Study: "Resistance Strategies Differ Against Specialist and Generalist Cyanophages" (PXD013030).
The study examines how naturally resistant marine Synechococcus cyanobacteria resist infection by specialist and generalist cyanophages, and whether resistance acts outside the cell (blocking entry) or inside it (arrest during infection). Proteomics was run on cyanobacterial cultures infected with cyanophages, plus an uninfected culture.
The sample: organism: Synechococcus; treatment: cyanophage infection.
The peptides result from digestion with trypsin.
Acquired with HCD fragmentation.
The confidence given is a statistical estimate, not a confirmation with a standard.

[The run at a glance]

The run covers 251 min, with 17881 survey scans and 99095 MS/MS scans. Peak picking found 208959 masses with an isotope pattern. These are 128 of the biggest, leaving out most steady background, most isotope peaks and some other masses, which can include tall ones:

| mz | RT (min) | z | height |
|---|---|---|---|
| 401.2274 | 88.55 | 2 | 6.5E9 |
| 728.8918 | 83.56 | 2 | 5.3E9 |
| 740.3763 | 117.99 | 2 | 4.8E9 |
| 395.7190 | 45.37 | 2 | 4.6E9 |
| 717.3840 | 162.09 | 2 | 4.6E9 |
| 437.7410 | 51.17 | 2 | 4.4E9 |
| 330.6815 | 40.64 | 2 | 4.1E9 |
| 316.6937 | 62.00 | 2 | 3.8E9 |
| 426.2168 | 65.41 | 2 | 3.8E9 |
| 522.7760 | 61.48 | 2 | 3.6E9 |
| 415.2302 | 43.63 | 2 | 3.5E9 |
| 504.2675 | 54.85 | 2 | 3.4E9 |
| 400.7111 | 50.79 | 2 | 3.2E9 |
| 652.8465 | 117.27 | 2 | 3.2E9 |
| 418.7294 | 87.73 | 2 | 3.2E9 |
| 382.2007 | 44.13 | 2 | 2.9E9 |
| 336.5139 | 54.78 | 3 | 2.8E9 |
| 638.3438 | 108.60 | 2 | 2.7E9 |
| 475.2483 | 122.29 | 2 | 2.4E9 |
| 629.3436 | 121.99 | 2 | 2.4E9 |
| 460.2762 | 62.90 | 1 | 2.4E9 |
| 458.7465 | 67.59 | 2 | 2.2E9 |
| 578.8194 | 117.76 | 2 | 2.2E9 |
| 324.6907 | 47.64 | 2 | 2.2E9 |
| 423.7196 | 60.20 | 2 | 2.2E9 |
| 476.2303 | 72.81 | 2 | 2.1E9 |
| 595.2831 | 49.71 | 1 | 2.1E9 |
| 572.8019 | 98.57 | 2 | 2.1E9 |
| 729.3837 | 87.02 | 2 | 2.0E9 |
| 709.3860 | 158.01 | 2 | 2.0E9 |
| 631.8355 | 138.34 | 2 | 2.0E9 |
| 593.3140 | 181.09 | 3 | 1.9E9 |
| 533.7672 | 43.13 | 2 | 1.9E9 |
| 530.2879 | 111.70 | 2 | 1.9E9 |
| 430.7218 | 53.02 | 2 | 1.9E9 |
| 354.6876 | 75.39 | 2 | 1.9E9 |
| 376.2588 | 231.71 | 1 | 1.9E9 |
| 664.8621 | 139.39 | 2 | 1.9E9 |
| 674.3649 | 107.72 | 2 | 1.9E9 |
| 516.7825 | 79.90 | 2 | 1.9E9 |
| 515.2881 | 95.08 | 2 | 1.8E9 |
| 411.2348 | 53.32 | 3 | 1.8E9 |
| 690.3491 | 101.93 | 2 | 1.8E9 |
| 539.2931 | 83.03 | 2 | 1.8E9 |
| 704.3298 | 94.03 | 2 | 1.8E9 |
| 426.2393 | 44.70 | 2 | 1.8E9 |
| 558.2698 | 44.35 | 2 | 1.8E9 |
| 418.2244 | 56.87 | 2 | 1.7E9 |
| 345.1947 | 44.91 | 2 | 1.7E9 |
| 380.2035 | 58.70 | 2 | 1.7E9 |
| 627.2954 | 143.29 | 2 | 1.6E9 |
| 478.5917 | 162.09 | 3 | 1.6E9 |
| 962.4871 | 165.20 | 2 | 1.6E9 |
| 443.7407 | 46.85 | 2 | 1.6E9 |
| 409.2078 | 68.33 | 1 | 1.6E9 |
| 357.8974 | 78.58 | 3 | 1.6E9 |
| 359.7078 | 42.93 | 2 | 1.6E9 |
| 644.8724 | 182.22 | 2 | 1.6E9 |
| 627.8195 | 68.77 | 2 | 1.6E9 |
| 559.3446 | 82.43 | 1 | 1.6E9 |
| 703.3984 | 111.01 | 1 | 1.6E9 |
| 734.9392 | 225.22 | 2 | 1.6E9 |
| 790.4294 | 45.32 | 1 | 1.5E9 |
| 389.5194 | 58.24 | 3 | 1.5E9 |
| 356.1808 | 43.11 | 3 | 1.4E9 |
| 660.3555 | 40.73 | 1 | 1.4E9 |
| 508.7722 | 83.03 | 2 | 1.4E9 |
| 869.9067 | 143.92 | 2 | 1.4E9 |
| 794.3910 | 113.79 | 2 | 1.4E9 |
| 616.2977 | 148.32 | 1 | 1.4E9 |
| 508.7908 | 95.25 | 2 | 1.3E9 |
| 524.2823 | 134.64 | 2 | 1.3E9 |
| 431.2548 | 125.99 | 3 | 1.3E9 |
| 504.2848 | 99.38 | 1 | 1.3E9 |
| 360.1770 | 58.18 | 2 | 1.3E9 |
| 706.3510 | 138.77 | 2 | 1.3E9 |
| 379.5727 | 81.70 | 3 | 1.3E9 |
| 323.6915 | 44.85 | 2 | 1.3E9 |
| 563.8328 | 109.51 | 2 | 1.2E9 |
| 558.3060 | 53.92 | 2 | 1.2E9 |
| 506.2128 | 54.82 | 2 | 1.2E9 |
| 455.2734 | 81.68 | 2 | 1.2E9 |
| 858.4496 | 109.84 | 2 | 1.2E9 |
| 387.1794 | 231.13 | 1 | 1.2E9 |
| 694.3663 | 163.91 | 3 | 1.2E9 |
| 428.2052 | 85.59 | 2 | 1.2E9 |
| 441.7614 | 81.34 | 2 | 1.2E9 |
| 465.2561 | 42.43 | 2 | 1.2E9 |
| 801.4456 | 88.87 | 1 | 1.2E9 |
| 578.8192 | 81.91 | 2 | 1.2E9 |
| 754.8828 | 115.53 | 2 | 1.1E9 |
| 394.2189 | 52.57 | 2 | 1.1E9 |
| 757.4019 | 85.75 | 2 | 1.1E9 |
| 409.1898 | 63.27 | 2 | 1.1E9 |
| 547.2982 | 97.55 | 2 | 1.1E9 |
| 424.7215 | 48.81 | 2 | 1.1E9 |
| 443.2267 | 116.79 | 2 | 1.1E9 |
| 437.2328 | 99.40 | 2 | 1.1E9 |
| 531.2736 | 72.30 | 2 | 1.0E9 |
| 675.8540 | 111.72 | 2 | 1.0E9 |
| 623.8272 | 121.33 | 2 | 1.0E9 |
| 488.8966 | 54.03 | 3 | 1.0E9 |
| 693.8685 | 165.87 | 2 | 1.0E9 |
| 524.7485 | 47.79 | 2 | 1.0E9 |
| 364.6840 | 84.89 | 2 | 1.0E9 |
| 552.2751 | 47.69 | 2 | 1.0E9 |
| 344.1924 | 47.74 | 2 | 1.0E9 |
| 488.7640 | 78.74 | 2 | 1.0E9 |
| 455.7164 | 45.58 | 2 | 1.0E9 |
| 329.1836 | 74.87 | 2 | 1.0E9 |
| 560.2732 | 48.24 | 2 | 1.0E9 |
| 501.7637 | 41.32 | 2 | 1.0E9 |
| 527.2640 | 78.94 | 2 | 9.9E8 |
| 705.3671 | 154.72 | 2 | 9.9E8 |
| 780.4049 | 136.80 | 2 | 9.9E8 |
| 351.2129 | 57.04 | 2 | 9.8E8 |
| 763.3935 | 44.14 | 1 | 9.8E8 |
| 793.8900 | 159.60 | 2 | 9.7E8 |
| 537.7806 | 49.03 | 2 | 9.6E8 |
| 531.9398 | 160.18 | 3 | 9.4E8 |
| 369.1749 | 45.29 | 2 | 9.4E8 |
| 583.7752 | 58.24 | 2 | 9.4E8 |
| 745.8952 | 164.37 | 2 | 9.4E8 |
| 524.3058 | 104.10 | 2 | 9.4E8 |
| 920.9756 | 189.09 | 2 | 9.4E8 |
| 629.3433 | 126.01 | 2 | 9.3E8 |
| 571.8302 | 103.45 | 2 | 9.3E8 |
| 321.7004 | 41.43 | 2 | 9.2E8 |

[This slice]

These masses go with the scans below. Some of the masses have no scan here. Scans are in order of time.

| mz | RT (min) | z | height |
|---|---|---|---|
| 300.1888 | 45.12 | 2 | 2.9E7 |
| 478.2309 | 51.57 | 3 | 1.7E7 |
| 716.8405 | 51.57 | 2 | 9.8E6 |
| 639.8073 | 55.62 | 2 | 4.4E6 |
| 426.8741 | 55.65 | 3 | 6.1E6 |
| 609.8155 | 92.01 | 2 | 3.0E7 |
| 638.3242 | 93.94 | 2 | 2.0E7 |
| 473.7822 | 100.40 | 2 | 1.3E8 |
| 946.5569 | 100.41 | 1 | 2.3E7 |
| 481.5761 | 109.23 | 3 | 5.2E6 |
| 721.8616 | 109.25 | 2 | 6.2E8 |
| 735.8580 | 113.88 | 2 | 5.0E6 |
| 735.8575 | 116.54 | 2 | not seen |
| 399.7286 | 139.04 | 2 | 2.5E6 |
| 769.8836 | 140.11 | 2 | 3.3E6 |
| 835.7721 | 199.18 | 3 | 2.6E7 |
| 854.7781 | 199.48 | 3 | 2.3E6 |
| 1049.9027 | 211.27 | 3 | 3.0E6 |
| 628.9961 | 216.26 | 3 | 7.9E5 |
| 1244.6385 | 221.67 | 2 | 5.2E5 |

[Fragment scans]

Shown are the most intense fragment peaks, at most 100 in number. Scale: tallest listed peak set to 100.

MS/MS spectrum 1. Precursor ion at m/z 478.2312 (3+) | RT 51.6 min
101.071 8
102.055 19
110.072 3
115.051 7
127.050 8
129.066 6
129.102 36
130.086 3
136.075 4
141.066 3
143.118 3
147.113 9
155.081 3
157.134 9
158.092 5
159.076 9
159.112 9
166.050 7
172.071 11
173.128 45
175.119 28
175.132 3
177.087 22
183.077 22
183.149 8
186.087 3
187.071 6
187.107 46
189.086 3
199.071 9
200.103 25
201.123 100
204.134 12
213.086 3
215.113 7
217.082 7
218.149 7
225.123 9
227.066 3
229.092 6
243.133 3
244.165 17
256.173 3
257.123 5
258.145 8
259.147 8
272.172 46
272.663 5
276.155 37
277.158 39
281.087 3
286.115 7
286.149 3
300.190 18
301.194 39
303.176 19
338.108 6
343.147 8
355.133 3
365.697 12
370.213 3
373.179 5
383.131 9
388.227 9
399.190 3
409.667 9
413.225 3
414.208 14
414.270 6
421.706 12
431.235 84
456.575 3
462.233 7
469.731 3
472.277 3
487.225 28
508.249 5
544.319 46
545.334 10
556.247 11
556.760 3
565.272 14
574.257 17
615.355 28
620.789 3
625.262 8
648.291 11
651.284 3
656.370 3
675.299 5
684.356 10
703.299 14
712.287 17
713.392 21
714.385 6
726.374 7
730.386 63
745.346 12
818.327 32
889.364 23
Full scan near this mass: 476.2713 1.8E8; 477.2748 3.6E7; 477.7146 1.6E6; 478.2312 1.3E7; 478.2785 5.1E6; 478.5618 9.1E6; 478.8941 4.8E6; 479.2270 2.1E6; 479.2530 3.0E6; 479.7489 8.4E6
Top hit: GRGTDSEDAIQQR
Match confidence: confident, 99%
Peak labels:
  431.235 y3+
  730.386 y6+
  544.319 y4+
  818.327 b8+
  615.355 y5+
  175.119 y1+
  487.225 b5+
  889.364 b9+
  102.055 immonium E
  303.176 y2+
  574.257 b6+
  414.208 y3-NH3+
  703.299 b7+
  365.697 y6++
  421.706 y7-NH3++
  556.247 b6-H2O+
  409.667 b8++
  343.147 b7-H2O++
  101.071 immonium Q
  272.663 y4++
  158.092 y1-NH3+
  286.149 y2-NH3+
  413.225 y3-H2O+

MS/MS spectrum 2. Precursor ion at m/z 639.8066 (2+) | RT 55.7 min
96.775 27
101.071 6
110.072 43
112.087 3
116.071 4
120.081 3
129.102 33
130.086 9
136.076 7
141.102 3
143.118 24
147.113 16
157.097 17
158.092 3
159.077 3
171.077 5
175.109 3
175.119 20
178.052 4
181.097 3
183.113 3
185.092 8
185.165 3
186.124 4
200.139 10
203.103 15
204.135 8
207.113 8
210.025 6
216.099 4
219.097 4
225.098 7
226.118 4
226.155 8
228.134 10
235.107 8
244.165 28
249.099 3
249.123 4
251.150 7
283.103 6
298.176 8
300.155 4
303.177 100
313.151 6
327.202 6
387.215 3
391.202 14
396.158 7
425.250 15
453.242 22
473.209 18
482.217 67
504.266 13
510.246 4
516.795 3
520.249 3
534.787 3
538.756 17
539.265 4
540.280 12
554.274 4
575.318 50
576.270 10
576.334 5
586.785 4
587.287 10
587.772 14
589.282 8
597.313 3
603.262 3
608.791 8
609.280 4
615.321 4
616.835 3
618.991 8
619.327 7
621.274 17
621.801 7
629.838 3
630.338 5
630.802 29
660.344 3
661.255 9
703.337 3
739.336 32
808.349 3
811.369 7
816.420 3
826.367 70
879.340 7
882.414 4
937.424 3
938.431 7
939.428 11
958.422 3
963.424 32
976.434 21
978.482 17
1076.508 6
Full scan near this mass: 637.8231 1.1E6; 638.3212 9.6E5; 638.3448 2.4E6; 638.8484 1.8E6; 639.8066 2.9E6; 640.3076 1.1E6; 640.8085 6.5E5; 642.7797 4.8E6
Top hit: TTIHSYTGDQR
Match confidence: confident, 99%
Peak labels:
  303.177 y2+
  826.367 y7+
  482.217 y8++
  110.072 immonium H
  739.336 y6+
  963.424 y8+
  630.802 precursor-H2O++
  453.242 b4+
  976.434 b9+
  175.119 y1+
  473.209 y8-H2O++
  538.756 y9++
  425.250 a4+
  203.103 b2+
  540.280 b5+
  576.270 y5+
  298.176 b3-H2O+
  185.092 b2-H2O+
  589.282 y10++
  251.150 IH internal
  136.076 immonium Y
  225.098 HS internal
  1076.508 y9+
  101.071 immonium Q
  958.422 b9-H2O+
  175.109 a2+
  158.092 y1-NH3+
  703.337 b6+
  808.349 y7-H2O+
  159.077 TG internal
  112.087 immonium R-NH3

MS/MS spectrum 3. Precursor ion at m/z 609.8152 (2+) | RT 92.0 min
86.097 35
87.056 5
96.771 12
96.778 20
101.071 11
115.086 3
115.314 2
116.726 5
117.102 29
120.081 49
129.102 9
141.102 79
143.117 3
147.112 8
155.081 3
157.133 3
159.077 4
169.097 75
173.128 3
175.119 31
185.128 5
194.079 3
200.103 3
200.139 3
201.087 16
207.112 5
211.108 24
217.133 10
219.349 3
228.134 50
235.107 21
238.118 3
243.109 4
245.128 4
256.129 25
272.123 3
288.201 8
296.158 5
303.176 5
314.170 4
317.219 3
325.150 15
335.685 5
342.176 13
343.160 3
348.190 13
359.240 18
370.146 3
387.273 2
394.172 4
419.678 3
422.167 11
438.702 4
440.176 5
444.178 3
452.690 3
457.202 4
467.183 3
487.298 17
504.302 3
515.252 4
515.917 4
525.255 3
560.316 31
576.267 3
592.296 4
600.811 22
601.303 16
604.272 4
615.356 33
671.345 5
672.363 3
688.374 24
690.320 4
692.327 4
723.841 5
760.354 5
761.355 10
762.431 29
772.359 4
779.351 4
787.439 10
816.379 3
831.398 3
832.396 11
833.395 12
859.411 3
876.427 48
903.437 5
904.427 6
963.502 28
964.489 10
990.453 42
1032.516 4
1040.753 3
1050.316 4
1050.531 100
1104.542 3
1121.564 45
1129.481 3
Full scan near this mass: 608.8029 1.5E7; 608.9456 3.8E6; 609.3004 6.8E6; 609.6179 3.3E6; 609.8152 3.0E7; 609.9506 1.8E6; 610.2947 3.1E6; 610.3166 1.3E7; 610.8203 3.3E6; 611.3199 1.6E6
Top hit: PASSNFQQAIR
Match confidence: confident, 99%
Peak labels:
  1050.531 y9+
  141.102 a2+
  169.097 b2+
  228.134 a3+
  120.081 immonium F
  1121.564 y10+
  86.097 immonium L/I
  615.356 y5+
  175.119 y1+
  762.431 y6+
  963.502 y8+
  256.129 b3+
  600.811 precursor-H2O++
  359.240 y3+
  487.298 y4+
  601.303 precursor-NH3++
  325.150 b4-H2O+
  101.071 immonium Q
  288.201 y2+
  440.176 b5-NH3+
  185.128 AI internal
  87.056 immonium N
  159.077 AS internal
  604.272 b6+
  1032.516 y9-H2O+
  457.202 b5+
  1104.542 y10-NH3+
  157.133 AI-CO internal
  238.118 b3-H2O+
  343.160 b4+
  200.103 QA internal

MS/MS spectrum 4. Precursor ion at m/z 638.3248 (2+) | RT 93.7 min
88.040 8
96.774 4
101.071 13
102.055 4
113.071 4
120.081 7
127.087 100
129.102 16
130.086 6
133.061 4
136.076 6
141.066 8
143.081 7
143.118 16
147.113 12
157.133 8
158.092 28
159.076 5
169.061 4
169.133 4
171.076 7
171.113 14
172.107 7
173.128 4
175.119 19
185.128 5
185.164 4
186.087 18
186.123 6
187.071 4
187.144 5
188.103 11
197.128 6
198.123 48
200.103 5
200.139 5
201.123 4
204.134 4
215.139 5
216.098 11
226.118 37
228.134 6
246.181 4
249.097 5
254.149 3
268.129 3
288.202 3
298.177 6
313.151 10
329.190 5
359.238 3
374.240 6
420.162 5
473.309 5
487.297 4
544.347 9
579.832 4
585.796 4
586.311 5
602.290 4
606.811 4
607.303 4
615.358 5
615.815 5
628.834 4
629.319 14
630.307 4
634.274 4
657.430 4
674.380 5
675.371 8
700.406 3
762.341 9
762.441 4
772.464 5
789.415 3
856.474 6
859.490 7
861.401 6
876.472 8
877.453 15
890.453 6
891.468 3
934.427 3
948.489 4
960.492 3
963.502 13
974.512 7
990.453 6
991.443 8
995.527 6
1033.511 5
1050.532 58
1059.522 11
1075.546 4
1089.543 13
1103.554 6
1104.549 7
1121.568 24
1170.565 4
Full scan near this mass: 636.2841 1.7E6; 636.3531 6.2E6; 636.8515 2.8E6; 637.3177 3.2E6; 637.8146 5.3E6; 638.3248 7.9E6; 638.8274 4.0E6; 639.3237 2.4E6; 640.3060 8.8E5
Relative to scan 3, this peptide measures about 57.02 Da heavier. Recurring here: that scan's y1+, y2+, y3+, y4+, y5+, y8+, y9+ and y10+. Moved by the same mass: scan 3's b2+ to 226.118, b3+ to 313.151.
Top hit: [Carbamidomethyl]-PASSNFQQAIR
Match confidence: leaning, 70%
Peak labels:
  127.087 a1+
  1050.532 y9+
  198.123 a2+
  226.118 b2+
  158.092 y1-NH3+
  1121.568 y10+
  175.119 y1+
  629.319 precursor-H2O++
  101.071 immonium Q
  963.502 y8+
  313.151 b3+
  141.066 AS-H2O internal
  157.133 AI-CO internal
  876.472 y7+
  172.107 QA-CO internal
  1104.549 y10-NH3+
  120.081 immonium F
  1103.554 y10-H2O+
  185.128 AI internal
  200.103 QA internal
  1033.511 y9-NH3+
  615.358 y5+
  159.076 AS internal
  487.297 y4+
  288.202 y2+
  359.238 y3+

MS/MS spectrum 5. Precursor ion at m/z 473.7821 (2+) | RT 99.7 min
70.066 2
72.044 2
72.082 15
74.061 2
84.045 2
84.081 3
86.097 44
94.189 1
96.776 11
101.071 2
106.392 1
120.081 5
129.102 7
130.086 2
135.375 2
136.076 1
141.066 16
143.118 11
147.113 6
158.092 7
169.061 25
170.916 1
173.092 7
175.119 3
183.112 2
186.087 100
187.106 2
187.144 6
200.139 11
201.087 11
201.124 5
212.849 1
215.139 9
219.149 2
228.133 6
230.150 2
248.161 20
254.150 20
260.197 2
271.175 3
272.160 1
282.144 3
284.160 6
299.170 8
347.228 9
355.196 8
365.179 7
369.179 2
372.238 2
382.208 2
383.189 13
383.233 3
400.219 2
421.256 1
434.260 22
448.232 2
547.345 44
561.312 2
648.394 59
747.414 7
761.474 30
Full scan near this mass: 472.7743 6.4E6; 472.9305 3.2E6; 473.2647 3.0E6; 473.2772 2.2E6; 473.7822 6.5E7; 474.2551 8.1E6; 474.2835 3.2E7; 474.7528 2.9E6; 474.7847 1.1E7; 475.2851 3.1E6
Top hit: ANITLSVTK
Match confidence: confident, 99%
Peak labels:
  186.087 b2+
  648.394 y6+
  547.345 y5+
  86.097 immonium L/I
  761.474 y7+
  169.061 b2-NH3+
  434.260 y4+
  248.161 y2+
  72.082 immonium V
  383.189 b4-NH3+
  200.139 NI-CO internal
  215.139 IT internal
  347.228 y3+
  299.170 b3+
  158.092 a2+
  129.102 y1-H2O+
  147.113 y1+
  187.144 IT-CO internal
  228.133 NI internal
  201.124 LS internal
  84.081 immonium K-NH3
  282.144 b3-NH3+
  271.175 a3+
  183.112 LS-H2O internal
  382.208 b4-H2O+
  230.150 y2-H2O+
  187.106 SV internal
  130.086 y1-NH3+
  400.219 b4+
  372.238 y7-H2O++
  74.061 immonium T

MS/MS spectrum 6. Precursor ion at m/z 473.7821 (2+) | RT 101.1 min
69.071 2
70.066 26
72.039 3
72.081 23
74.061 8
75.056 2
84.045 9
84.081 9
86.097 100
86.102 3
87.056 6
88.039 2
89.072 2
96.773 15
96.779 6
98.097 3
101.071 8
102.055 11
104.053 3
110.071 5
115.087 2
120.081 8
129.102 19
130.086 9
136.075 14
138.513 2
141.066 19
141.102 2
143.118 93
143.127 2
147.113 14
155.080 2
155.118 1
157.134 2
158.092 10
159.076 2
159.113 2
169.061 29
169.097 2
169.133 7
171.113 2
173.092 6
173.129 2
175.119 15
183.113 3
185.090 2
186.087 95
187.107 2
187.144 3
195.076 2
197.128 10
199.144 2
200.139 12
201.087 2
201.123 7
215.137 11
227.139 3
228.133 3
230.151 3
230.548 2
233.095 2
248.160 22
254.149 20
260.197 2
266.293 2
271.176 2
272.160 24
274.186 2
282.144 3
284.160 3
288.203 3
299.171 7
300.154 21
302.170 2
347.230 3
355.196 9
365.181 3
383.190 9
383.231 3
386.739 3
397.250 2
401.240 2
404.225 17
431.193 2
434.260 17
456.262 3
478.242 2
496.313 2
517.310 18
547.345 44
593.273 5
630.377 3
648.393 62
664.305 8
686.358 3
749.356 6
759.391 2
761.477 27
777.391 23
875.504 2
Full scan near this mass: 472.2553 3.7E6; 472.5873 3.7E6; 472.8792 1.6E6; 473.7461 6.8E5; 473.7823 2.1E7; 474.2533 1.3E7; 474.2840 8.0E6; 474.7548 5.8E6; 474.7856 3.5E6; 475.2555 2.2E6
Same precursor as scan 5. Recurring here: scan 5's b3+, y1+, y2+, y3+, y4+, y5+, y6+ and y7+.
Top hit: ANITLSVTK
Match confidence: confident, 99%
Peak labels:
  86.097 immonium L/I
  186.087 b2+
  648.393 y6+
  547.345 y5+
  169.061 b2-NH3+
  761.477 y7+
  72.081 immonium V
  248.160 y2+
  129.102 y1-H2O+
  434.260 y4+
  147.113 y1+
  200.139 NI-CO internal
  215.137 IT internal
  158.092 a2+
  197.128 IT-H2O internal
  84.081 immonium K-NH3
  383.190 b4-NH3+
  130.086 y1-NH3+
  74.061 immonium T
  299.171 b3+
  201.123 LS internal
  87.056 immonium N
  347.230 y3+
  228.133 NI internal
  630.377 y6-H2O+
  282.144 b3-NH3+
  187.144 IT-CO internal
  284.160 TLS-H2O internal
  183.113 LS-H2O internal
  230.151 y2-H2O+
  187.107 SV internal
  401.240 TLSV internal
  159.113 SV-CO internal
  271.176 a3+
  169.097 SV-H2O internal
  302.170 TLS internal
  173.129 LS-CO internal

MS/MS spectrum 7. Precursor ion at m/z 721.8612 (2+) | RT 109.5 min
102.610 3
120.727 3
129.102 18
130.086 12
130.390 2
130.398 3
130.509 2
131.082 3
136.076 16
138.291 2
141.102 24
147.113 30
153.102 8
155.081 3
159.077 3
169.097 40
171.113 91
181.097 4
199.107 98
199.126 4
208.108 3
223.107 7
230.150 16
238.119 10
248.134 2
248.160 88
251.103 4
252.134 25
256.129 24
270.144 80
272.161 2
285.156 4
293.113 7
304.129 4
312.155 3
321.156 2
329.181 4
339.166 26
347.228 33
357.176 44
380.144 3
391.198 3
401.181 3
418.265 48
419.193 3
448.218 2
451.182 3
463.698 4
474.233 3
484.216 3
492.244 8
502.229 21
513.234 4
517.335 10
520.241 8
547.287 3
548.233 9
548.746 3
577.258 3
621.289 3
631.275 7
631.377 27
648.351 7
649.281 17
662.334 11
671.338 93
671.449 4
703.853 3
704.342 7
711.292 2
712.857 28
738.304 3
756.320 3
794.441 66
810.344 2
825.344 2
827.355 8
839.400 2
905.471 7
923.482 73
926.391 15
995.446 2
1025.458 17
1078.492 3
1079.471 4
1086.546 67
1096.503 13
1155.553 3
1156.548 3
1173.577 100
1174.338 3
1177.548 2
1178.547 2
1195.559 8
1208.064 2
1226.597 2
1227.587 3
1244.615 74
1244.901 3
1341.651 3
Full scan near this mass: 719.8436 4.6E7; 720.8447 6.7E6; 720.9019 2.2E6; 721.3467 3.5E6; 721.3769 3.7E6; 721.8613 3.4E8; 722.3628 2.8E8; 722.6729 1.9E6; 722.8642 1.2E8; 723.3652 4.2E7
Top hit: TPASYEYNVAVTK
Match confidence: confident, 99%
Peak labels:
  1173.577 y10+
  199.107 b2+
  671.338 y12++
  171.113 a2+
  248.160 y2+
  270.144 b3+
  1244.615 y11+
  923.482 y8+
  1086.546 y9+
  794.441 y7+
  418.265 y4+
  357.176 b4+
  169.097 PA internal
  347.228 y3+
  147.113 y1+
  712.857 precursor-H2O++
  631.377 y6+
  339.166 b4-H2O+
  252.134 b3-H2O+
  256.129 PAS internal
  141.102 PA-CO internal
  502.229 b5-H2O+
  129.102 y1-H2O+
  1025.458 b9+
  649.281 b6+
  230.150 y2-H2O+
  136.076 immonium Y
  926.391 b8+
  1096.503 b10+
  130.086 y1-NH3+
  662.334 y12-H2O++
  517.335 y5+
  238.119 PAS-H2O internal
  548.233 PASYE internal
  1195.559 b11+
  520.241 b5+
  492.244 a5+
  293.113 YE internal
  905.471 y8-H2O+
  223.107 SY-CO internal
  631.275 b6-H2O+
  1079.471 b10-NH3+
  181.097 b2-H2O+
  285.156 NVA internal
  329.181 a4+
  251.103 SY internal
  1078.492 b10-H2O+
  419.193 PASY internal
  131.082 AS-CO internal
  1156.548 y10-NH3+
  1227.587 y11-NH3+
  451.182 ASYE internal
  621.289 a6+
  159.077 AS internal
  380.144 SYE internal
  272.161 AVT internal
  1178.547 b11-H2O+ M+1
  1226.597 y11-H2O+
  1177.548 b11-H2O+
  448.218 YNVA internal

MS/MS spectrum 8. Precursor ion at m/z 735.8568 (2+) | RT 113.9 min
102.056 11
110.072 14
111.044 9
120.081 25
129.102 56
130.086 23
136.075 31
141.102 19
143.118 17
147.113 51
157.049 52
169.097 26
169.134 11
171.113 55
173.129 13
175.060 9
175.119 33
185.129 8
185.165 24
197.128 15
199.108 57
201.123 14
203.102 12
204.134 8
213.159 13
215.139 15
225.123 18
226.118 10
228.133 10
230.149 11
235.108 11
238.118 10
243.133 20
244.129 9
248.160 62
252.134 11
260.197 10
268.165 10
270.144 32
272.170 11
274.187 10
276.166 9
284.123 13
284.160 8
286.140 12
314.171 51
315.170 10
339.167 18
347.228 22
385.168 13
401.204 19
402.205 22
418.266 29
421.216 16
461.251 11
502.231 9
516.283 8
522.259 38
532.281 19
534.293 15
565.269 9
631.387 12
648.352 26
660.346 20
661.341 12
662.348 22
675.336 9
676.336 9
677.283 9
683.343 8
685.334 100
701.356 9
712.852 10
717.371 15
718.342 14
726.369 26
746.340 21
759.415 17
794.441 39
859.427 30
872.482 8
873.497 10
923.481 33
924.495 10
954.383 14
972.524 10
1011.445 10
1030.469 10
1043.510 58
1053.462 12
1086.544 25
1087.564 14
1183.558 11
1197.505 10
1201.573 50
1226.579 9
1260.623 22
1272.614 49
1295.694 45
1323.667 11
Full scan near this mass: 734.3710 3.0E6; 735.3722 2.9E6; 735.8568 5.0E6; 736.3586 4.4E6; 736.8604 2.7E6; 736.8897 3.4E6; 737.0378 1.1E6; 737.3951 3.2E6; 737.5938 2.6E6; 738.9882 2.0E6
Compared with scan 7, this peptide measures about 27.99 Da heavier. Recurring here: scan 7's b3+, y1+, y2+, y3+, y4+, y7+, y8+ and y9+. Shifted by that mass: that scan's b4+ to 385.168, b6+ to 677.283, b8+ to 954.383, y10+ to 1201.573, y11+ to 1272.614.
Top hit: TPAS[Formyl]YEYNVAVTK
Match confidence: fairly confident, 90%
Peak labels:
  685.334 y12++
  248.160 y2+
  199.108 b2+
  129.102 y1-H2O+
  171.113 a2+
  147.113 y1+
  1201.573 y10+
  1272.614 y11+
  794.441 y7+
  923.481 y8+
  270.144 b3+
  136.075 immonium Y
  418.266 y4+
  1086.544 y9+
  130.086 y1-NH3+
  347.228 y3+
  954.383 b8+
  385.168 b4+
  284.123 PAS[Formyl] internal
  252.134 b3-H2O+
  230.149 y2-H2O+
  1183.558 y10-H2O+
  102.056 immonium E
  676.336 y12-H2O++
  677.283 b6+

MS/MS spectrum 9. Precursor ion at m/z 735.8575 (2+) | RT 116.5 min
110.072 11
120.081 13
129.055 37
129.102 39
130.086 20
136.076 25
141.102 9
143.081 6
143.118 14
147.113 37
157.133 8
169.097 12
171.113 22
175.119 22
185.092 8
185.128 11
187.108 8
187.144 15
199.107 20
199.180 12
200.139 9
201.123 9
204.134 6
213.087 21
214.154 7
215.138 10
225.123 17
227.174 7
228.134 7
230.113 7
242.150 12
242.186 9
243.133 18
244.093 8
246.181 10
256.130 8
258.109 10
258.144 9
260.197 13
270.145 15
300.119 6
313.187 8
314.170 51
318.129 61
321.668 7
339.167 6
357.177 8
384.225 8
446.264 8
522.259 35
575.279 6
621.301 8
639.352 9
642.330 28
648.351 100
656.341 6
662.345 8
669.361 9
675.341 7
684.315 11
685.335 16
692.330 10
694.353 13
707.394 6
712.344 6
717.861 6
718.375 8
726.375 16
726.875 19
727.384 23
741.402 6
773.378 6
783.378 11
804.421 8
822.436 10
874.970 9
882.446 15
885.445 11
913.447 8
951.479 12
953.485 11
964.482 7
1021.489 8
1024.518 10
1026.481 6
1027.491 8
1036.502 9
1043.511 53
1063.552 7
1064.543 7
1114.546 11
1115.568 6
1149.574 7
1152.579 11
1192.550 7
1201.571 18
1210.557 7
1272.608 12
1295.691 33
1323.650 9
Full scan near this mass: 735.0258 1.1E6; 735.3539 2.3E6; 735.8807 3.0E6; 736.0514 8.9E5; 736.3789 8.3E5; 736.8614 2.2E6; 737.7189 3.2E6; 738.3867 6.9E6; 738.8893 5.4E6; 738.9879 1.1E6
Same precursor as scan 8, but 3 min later. A modification may sit on another residue here, which would move the fragments between the two sites. Recurring here: that scan's b2+, b3+, y1+, y10+, y11+ and y12++.
Top hit: TPASYEYNVAVT[Formyl]K
Match confidence: fairly confident, 90%
Peak labels:
  129.102 y1-H2O+
  147.113 y1+
  136.076 immonium Y
  171.113 a2+
  199.107 b2+
  130.086 y1-NH3+
  1201.571 y10+
  685.335 y12++
  270.145 b3+
  951.479 y8+
  1272.608 y11+
  242.150 a3+
  1114.546 y9+
  822.436 y7+
  258.144 y2-H2O+
  804.421 y7-H2O+
  357.177 b4+
  446.264 y4+
  339.167 b4-H2O+

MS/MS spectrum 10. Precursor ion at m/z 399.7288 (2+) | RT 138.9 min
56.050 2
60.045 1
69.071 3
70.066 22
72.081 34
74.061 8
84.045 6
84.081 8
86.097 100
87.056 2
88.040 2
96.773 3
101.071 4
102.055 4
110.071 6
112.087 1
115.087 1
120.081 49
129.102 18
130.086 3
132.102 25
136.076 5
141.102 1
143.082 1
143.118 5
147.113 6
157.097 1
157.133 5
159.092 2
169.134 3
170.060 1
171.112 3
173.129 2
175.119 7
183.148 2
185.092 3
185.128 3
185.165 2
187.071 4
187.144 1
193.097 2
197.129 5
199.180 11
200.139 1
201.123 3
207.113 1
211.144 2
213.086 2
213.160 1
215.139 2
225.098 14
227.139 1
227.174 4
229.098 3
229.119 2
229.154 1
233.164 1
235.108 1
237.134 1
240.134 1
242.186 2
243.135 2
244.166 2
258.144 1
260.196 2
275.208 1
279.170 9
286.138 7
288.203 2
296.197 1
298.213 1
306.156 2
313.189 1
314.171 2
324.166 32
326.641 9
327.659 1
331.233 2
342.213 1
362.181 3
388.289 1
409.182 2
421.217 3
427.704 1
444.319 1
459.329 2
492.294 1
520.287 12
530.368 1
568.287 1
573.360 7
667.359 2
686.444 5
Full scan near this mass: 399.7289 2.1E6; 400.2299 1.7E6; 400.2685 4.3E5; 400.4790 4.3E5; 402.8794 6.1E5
Top hit: SHVPVFI
Match confidence: fairly confident, 85%
Peak labels:
  86.097 immonium L/I
  120.081 immonium F
  72.081 immonium V
  324.166 b3+
  132.102 y1+
  70.066 immonium P
  225.098 b2+
  520.287 b5+
  279.170 y2+
  110.071 immonium H
  197.129 VP internal
  169.134 VP-CO internal
  421.217 b4+
  667.359 b6+
  306.156 b3-H2O+
  492.294 a5+
  237.134 HV internal
  60.045 a1+
  296.197 VPV internal

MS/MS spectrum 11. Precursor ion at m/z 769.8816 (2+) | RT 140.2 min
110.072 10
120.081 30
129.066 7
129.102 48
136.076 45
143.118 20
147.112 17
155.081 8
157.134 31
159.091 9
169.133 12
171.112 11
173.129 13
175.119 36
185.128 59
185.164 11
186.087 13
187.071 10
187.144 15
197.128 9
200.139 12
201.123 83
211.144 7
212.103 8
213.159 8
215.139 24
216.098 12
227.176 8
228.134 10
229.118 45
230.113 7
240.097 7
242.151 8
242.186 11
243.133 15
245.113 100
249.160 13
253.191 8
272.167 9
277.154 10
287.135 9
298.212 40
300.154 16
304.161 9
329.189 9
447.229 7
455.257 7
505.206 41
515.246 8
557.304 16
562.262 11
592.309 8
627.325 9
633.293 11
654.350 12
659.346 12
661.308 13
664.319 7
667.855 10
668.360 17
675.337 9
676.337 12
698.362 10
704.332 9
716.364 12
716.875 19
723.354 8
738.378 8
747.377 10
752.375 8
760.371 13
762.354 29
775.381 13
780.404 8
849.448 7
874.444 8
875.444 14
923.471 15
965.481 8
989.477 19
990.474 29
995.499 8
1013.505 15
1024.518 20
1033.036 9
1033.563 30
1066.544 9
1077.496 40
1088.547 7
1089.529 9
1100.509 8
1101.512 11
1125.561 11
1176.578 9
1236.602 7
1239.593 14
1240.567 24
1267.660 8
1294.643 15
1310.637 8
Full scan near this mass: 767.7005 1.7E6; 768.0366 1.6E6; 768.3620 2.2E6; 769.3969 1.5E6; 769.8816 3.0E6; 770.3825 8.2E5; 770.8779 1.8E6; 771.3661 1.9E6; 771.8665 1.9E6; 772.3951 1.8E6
Top hit: DIANTTTVMHPIPE
Match confidence: confident, 99%
Peak labels:
  245.113 y2+
  201.123 a2+
  229.118 b2+
  1024.518 y9+
  300.154 b3+
  923.471 y8+
  1294.643 b12+
  1239.593 y11+
  1125.561 y10+
  110.072 immonium H
  287.135 ANT internal
  723.354 y6+
  515.246 b5+
  592.309 y5+
  1310.637 y12+
  455.257 y4+

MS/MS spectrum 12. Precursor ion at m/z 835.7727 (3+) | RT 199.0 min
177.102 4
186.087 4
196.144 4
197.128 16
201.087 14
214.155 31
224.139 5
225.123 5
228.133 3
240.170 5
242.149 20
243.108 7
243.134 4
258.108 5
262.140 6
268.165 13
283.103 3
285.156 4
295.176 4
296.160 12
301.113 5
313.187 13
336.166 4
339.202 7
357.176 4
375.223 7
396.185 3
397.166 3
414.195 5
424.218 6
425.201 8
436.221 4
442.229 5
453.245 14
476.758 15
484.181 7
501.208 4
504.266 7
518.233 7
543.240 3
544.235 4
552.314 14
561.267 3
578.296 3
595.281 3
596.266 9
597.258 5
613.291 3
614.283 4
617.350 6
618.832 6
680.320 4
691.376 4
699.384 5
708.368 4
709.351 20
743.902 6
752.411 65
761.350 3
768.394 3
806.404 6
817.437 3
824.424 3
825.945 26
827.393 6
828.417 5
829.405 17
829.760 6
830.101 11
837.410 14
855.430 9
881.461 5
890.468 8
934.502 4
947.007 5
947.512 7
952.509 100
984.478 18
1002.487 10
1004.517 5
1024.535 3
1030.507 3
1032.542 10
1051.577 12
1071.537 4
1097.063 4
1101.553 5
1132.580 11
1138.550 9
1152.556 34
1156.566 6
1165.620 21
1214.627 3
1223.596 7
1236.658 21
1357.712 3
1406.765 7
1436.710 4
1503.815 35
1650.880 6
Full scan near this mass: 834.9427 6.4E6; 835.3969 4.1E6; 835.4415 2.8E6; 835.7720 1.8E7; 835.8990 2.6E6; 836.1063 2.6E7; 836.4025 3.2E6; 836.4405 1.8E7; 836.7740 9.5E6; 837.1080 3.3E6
Top hit: QLAEGNLEFPGLANVPTHLELDK
Match confidence: confident, 99%
Peak labels:
  952.509 y8+
  752.411 y14++
  1503.815 y14+
  214.155 a2+
  825.945 y15++
  1236.658 y11+
  1165.620 y10+
  709.351 b7-NH3+
  242.149 b2+
  984.478 b9-H2O+
  197.128 VP internal
  476.758 y8++
  837.410 b8-H2O+
  552.314 PGLANV internal
  201.087 AE internal
  453.245 PGLAN internal
  268.165 PGL internal
  313.187 b3+
  296.160 b3-NH3+
  1051.577 y9+
  830.101 precursor-NH3+++
  1132.580 y21++
  1032.542 y19++
  1002.487 b9+
  596.266 b6-NH3+
  1138.550 b11-H2O+
  890.468 y16++
  425.201 b4-NH3+
  339.202 PGLA internal
  947.512 y17++ M+1
  504.266 y4+
  1406.765 y13+
  375.223 y3+
  262.140 y2+
  1156.566 b11+
  743.902 y14-NH3++
  829.760 precursor-H2O+++
  618.832 y11++
  424.218 b4-H2O+
  617.350 y5+
  301.113 EGN internal
  258.108 AEG internal
  947.007 y17++
  224.139 b2-H2O+
  225.123 b2-NH3+
  414.195 EGNL internal
  442.229 b4+
  881.461 y16-H2O++
  934.502 y8-H2O+
  691.376 PTHLEL internal
  186.087 AN internal
  336.166 PTH internal
  1097.063 y20++
  243.134 LE internal
  1436.710 b14-H2O+
  708.368 b7-H2O+
  285.156 GNL internal
  357.176 NLE internal
  295.176 b3-H2O+
  578.296 PTHLE internal
  283.103 EGN-H2O internal
  817.437 y15-NH3++
  613.291 b6+
  595.281 b6-H2O+
  228.133 NL internal

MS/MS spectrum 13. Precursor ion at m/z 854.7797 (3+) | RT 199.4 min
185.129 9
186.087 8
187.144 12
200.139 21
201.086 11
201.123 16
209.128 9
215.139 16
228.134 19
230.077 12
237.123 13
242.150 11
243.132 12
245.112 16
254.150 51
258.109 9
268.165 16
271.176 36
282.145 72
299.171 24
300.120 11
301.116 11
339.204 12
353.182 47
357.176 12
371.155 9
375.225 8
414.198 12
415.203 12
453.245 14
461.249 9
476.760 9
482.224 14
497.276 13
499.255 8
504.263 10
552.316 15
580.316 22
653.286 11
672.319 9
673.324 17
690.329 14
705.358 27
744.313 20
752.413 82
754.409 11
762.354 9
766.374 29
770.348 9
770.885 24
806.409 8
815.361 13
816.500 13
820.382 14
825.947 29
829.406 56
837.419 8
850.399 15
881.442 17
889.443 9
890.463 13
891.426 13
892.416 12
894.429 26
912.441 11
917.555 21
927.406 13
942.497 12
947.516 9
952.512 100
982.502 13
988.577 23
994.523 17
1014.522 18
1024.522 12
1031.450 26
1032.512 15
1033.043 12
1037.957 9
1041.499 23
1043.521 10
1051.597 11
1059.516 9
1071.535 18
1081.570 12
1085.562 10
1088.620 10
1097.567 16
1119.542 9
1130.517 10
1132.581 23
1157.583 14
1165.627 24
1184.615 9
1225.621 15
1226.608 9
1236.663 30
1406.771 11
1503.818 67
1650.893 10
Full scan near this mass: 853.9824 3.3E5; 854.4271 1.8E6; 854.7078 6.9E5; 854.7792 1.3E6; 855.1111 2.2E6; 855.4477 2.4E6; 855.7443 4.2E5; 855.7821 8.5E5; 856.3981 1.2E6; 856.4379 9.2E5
Top hit: [Carbamidomethyl]-QLAEGNLEFPGLANVPTHLELDK
Match confidence: tentative, 50%
Peak labels:
  952.512 y8+
  752.413 y14++
  282.145 b2-NH3+
  1503.818 y14+
  353.182 b3-NH3+
  271.176 a2+
  1236.663 y11+
  766.374 b7-NH3+
  825.947 y15++
  894.429 b8-H2O+
  1165.627 y10+
  299.171 b2+
  1041.499 b9-H2O+
  1132.581 y21++
  200.139 NL-CO internal
  228.134 NL internal
  245.112 y2-NH3+
  215.139 LE-CO internal
  268.165 PGL internal
  552.316 PGLANV internal
  482.224 b4-NH3+
  453.245 PGLAN internal
  890.463 y16++
  243.132 LE internal
  339.204 PGLA internal
  357.176 NLE internal
  414.198 EGNL internal
  1051.597 y9+
  1406.771 y13+
  301.116 EGN internal
  653.286 b6-NH3+
  912.441 b8+
  201.086 AE internal
  754.409 y6+
  242.150 GLA internal
  1650.893 y15+
  1085.562 b20-H2O++
  504.263 y4+
  258.109 AEG internal
  476.760 y8++
  1059.516 b9+
  185.129 LA internal
  186.087 b1+
  375.225 y3+
  499.255 b4+

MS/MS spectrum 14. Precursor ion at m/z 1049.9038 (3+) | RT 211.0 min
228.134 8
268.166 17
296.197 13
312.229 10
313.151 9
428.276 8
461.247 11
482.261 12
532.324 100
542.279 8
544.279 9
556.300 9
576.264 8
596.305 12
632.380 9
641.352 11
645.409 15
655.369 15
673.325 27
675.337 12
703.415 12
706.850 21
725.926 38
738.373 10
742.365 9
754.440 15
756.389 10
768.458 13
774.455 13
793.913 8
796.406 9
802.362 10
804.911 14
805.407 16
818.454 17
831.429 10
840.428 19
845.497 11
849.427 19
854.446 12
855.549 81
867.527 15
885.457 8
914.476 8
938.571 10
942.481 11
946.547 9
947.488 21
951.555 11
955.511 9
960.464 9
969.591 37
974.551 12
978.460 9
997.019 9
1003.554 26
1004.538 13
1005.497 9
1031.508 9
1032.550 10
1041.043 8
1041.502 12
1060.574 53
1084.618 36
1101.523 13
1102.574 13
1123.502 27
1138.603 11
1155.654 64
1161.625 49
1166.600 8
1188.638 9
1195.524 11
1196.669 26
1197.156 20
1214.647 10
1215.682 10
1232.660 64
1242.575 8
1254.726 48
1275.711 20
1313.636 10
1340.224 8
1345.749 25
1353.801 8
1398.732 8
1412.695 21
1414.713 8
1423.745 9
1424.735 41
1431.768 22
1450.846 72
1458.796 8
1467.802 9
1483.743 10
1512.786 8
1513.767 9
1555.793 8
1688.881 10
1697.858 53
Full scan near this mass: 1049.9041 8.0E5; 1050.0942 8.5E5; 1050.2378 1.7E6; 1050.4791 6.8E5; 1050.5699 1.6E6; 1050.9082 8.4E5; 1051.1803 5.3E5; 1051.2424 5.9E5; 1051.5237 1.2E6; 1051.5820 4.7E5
Top hit: LTAPSQGTPIRFENGQPVVADNPIIPFIR
Match confidence: confident, 99%
Peak labels:
  532.324 y4+
  855.549 y7+
  1450.846 y13+
  1155.654 y10+
  1697.858 b16+
  1254.726 y11+
  725.926 y13++
  969.591 y8+
  1084.618 y9+
  1196.669 y21++
  1431.768 y26++
  947.488 b18++
  1275.711 y23++
  849.427 b16++
  840.428 b16-H2O++
  818.454 y15++
  268.166 b3-H2O+
  645.409 y5+
  1004.538 y18-H2O++
  296.197 PVV internal
  596.305 PVVADN internal
  482.261 PVVAD internal
  738.373 b8-H2O+
  1032.550 b20++
  756.389 b8+
  313.151 PSQ internal
  997.019 b19++
  1353.801 y12+
  1512.786 b14+
  1458.796 y27-NH3++
  1398.732 b13+
  428.276 y7++

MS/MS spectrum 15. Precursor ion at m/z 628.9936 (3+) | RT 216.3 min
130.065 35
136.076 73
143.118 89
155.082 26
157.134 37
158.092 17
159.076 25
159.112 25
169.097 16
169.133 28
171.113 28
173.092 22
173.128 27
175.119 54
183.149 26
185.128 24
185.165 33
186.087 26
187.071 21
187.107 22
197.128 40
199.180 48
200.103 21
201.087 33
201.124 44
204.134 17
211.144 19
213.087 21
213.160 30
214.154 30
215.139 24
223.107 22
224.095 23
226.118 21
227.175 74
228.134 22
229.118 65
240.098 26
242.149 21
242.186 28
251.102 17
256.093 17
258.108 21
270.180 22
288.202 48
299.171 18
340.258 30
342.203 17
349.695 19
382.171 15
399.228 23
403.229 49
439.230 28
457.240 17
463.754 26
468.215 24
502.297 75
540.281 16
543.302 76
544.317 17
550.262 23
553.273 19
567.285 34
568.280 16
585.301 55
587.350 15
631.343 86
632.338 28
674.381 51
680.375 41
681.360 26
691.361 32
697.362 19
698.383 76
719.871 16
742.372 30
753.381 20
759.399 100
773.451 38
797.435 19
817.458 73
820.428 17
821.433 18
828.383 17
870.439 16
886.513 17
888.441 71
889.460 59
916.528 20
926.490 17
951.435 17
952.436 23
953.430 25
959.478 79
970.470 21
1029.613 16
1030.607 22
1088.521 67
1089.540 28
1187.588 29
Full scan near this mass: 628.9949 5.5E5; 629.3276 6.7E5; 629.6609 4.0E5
Top hit: QAAQSVIVEAEQEVDRL
Match confidence: confident, 99%
Peak labels:
  759.399 y6+
  631.343 y5+
  959.478 y8+
  698.383 b7+
  502.297 y4+
  888.441 y7+
  1088.521 y9+
  585.301 b6+
  403.229 y3+
  288.202 y2+
  680.375 b7-H2O+
  567.285 b6-H2O+
  742.372 y6-NH3+
  1187.588 y10+
  681.360 b7-NH3+
  468.215 b5-H2O+
  200.103 b2+
  926.490 b9+
  342.203 IVE internal
  382.171 b4-NH3+

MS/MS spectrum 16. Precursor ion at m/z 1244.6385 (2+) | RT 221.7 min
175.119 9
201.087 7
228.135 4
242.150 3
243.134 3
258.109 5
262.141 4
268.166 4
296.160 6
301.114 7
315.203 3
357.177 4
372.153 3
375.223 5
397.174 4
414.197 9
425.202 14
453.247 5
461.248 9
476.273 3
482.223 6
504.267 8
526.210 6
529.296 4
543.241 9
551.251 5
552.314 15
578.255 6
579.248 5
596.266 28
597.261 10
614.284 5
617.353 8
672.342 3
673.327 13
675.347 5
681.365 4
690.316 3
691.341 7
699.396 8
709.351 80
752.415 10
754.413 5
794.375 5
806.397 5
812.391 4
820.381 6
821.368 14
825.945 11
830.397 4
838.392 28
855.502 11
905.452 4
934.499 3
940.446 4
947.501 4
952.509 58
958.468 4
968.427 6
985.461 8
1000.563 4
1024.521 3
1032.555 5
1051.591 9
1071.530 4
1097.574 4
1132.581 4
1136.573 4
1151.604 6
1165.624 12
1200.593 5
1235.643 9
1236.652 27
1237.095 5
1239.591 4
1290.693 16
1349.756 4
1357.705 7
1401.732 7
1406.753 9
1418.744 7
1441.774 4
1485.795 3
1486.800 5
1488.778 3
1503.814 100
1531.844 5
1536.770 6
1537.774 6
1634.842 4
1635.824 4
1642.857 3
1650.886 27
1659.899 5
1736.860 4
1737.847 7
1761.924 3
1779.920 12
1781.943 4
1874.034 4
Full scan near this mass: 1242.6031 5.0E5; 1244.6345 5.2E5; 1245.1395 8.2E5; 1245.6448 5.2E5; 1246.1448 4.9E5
Compared with scan 12, this peptide measures about 17.03 Da lighter. The peaks in common include that scan's y10+, y11+, y13+, y14+, y14++, y15++, y19++ and y21++. Moved by the same mass: that scan's b3+ to 296.160, b4+ to 425.202, b6+ to 596.266, b9+ to 985.461.
Top hit: [Gln->pyro-Glu]-QLAEGNLEFPGLANVPTHLELDK
Match confidence: confident, 99%
Peak labels:
  1503.814 y14+
  709.351 b7+
  952.509 y8+
  596.266 b6+
  838.392 b8+
  1650.886 y15+
  1236.652 y11+
  552.314 PGLANV internal
  425.202 b4+
  821.368 b8-NH3+
  1165.624 y10+
  1779.920 y16+
  825.945 y15++
  752.415 y14++
  1051.591 y9+
  414.197 EGNL internal
  1406.753 y13+
  1235.643 precursor-H2O++
  617.353 y5+
  985.461 b9+
  504.267 y4+
  691.341 b7-H2O+
  201.087 AE internal
  301.114 EGN internal
  1537.774 b15+ M+1
  1536.770 b15+
  296.160 b3+
  578.255 b6-H2O+
  482.223 b5+
  820.381 b8-H2O+
  968.427 b9-NH3+
  375.223 y3+
  1486.800 y14-NH3+
  258.109 AEG internal
  1032.555 y19++
  754.413 y6+
  453.247 PGLAN internal
  579.248 b6-NH3+
  262.141 y2+
  228.135 NL internal
  268.166 a3+
  1349.756 y12+
  1132.581 y21++
  357.177 NLE internal
  243.134 LE internal
  1485.795 y14-H2O+
  242.150 GLA internal
  372.153 AEGN internal
  934.499 y8-H2O+
  1761.924 y16-H2O+

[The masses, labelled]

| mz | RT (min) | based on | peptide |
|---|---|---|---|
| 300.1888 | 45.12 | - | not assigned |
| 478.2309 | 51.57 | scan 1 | GRGTDSEDAIQQR |
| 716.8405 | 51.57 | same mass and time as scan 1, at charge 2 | GRGTDSEDAIQQR |
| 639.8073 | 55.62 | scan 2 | TTIHSYTGDQR |
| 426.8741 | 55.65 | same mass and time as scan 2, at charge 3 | TTIHSYTGDQR |
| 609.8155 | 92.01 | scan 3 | PASSNFQQAIR |
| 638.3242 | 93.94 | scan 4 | [Carbamidomethyl]-PASSNFQQAIR (uncertain) |
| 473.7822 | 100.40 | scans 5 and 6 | ANITLSVTK |
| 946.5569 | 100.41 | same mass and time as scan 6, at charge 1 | ANITLSVTK |
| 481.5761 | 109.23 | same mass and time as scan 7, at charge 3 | TPASYEYNVAVTK |
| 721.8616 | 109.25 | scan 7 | TPASYEYNVAVTK |
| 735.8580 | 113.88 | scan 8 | TPAS[Formyl]YEYNVAVTK |
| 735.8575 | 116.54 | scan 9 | TPASYEYNVAVT[Formyl]K |
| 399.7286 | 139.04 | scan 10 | SHVPVFI |
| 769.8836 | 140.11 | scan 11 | DIANTTTVMHPIPE |
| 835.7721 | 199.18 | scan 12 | QLAEGNLEFPGLANVPTHLELDK |
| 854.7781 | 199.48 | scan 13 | [Carbamidomethyl]-QLAEGNLEFPGLANVPTHLELDK (only a guess) |
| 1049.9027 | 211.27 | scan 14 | LTAPSQGTPIRFENGQPVVADNPIIPFIR |
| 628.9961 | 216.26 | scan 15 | QAAQSVIVEAEQEVDRL |
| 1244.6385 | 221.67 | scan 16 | [Gln->pyro-Glu]-QLAEGNLEFPGLANVPTHLELDK |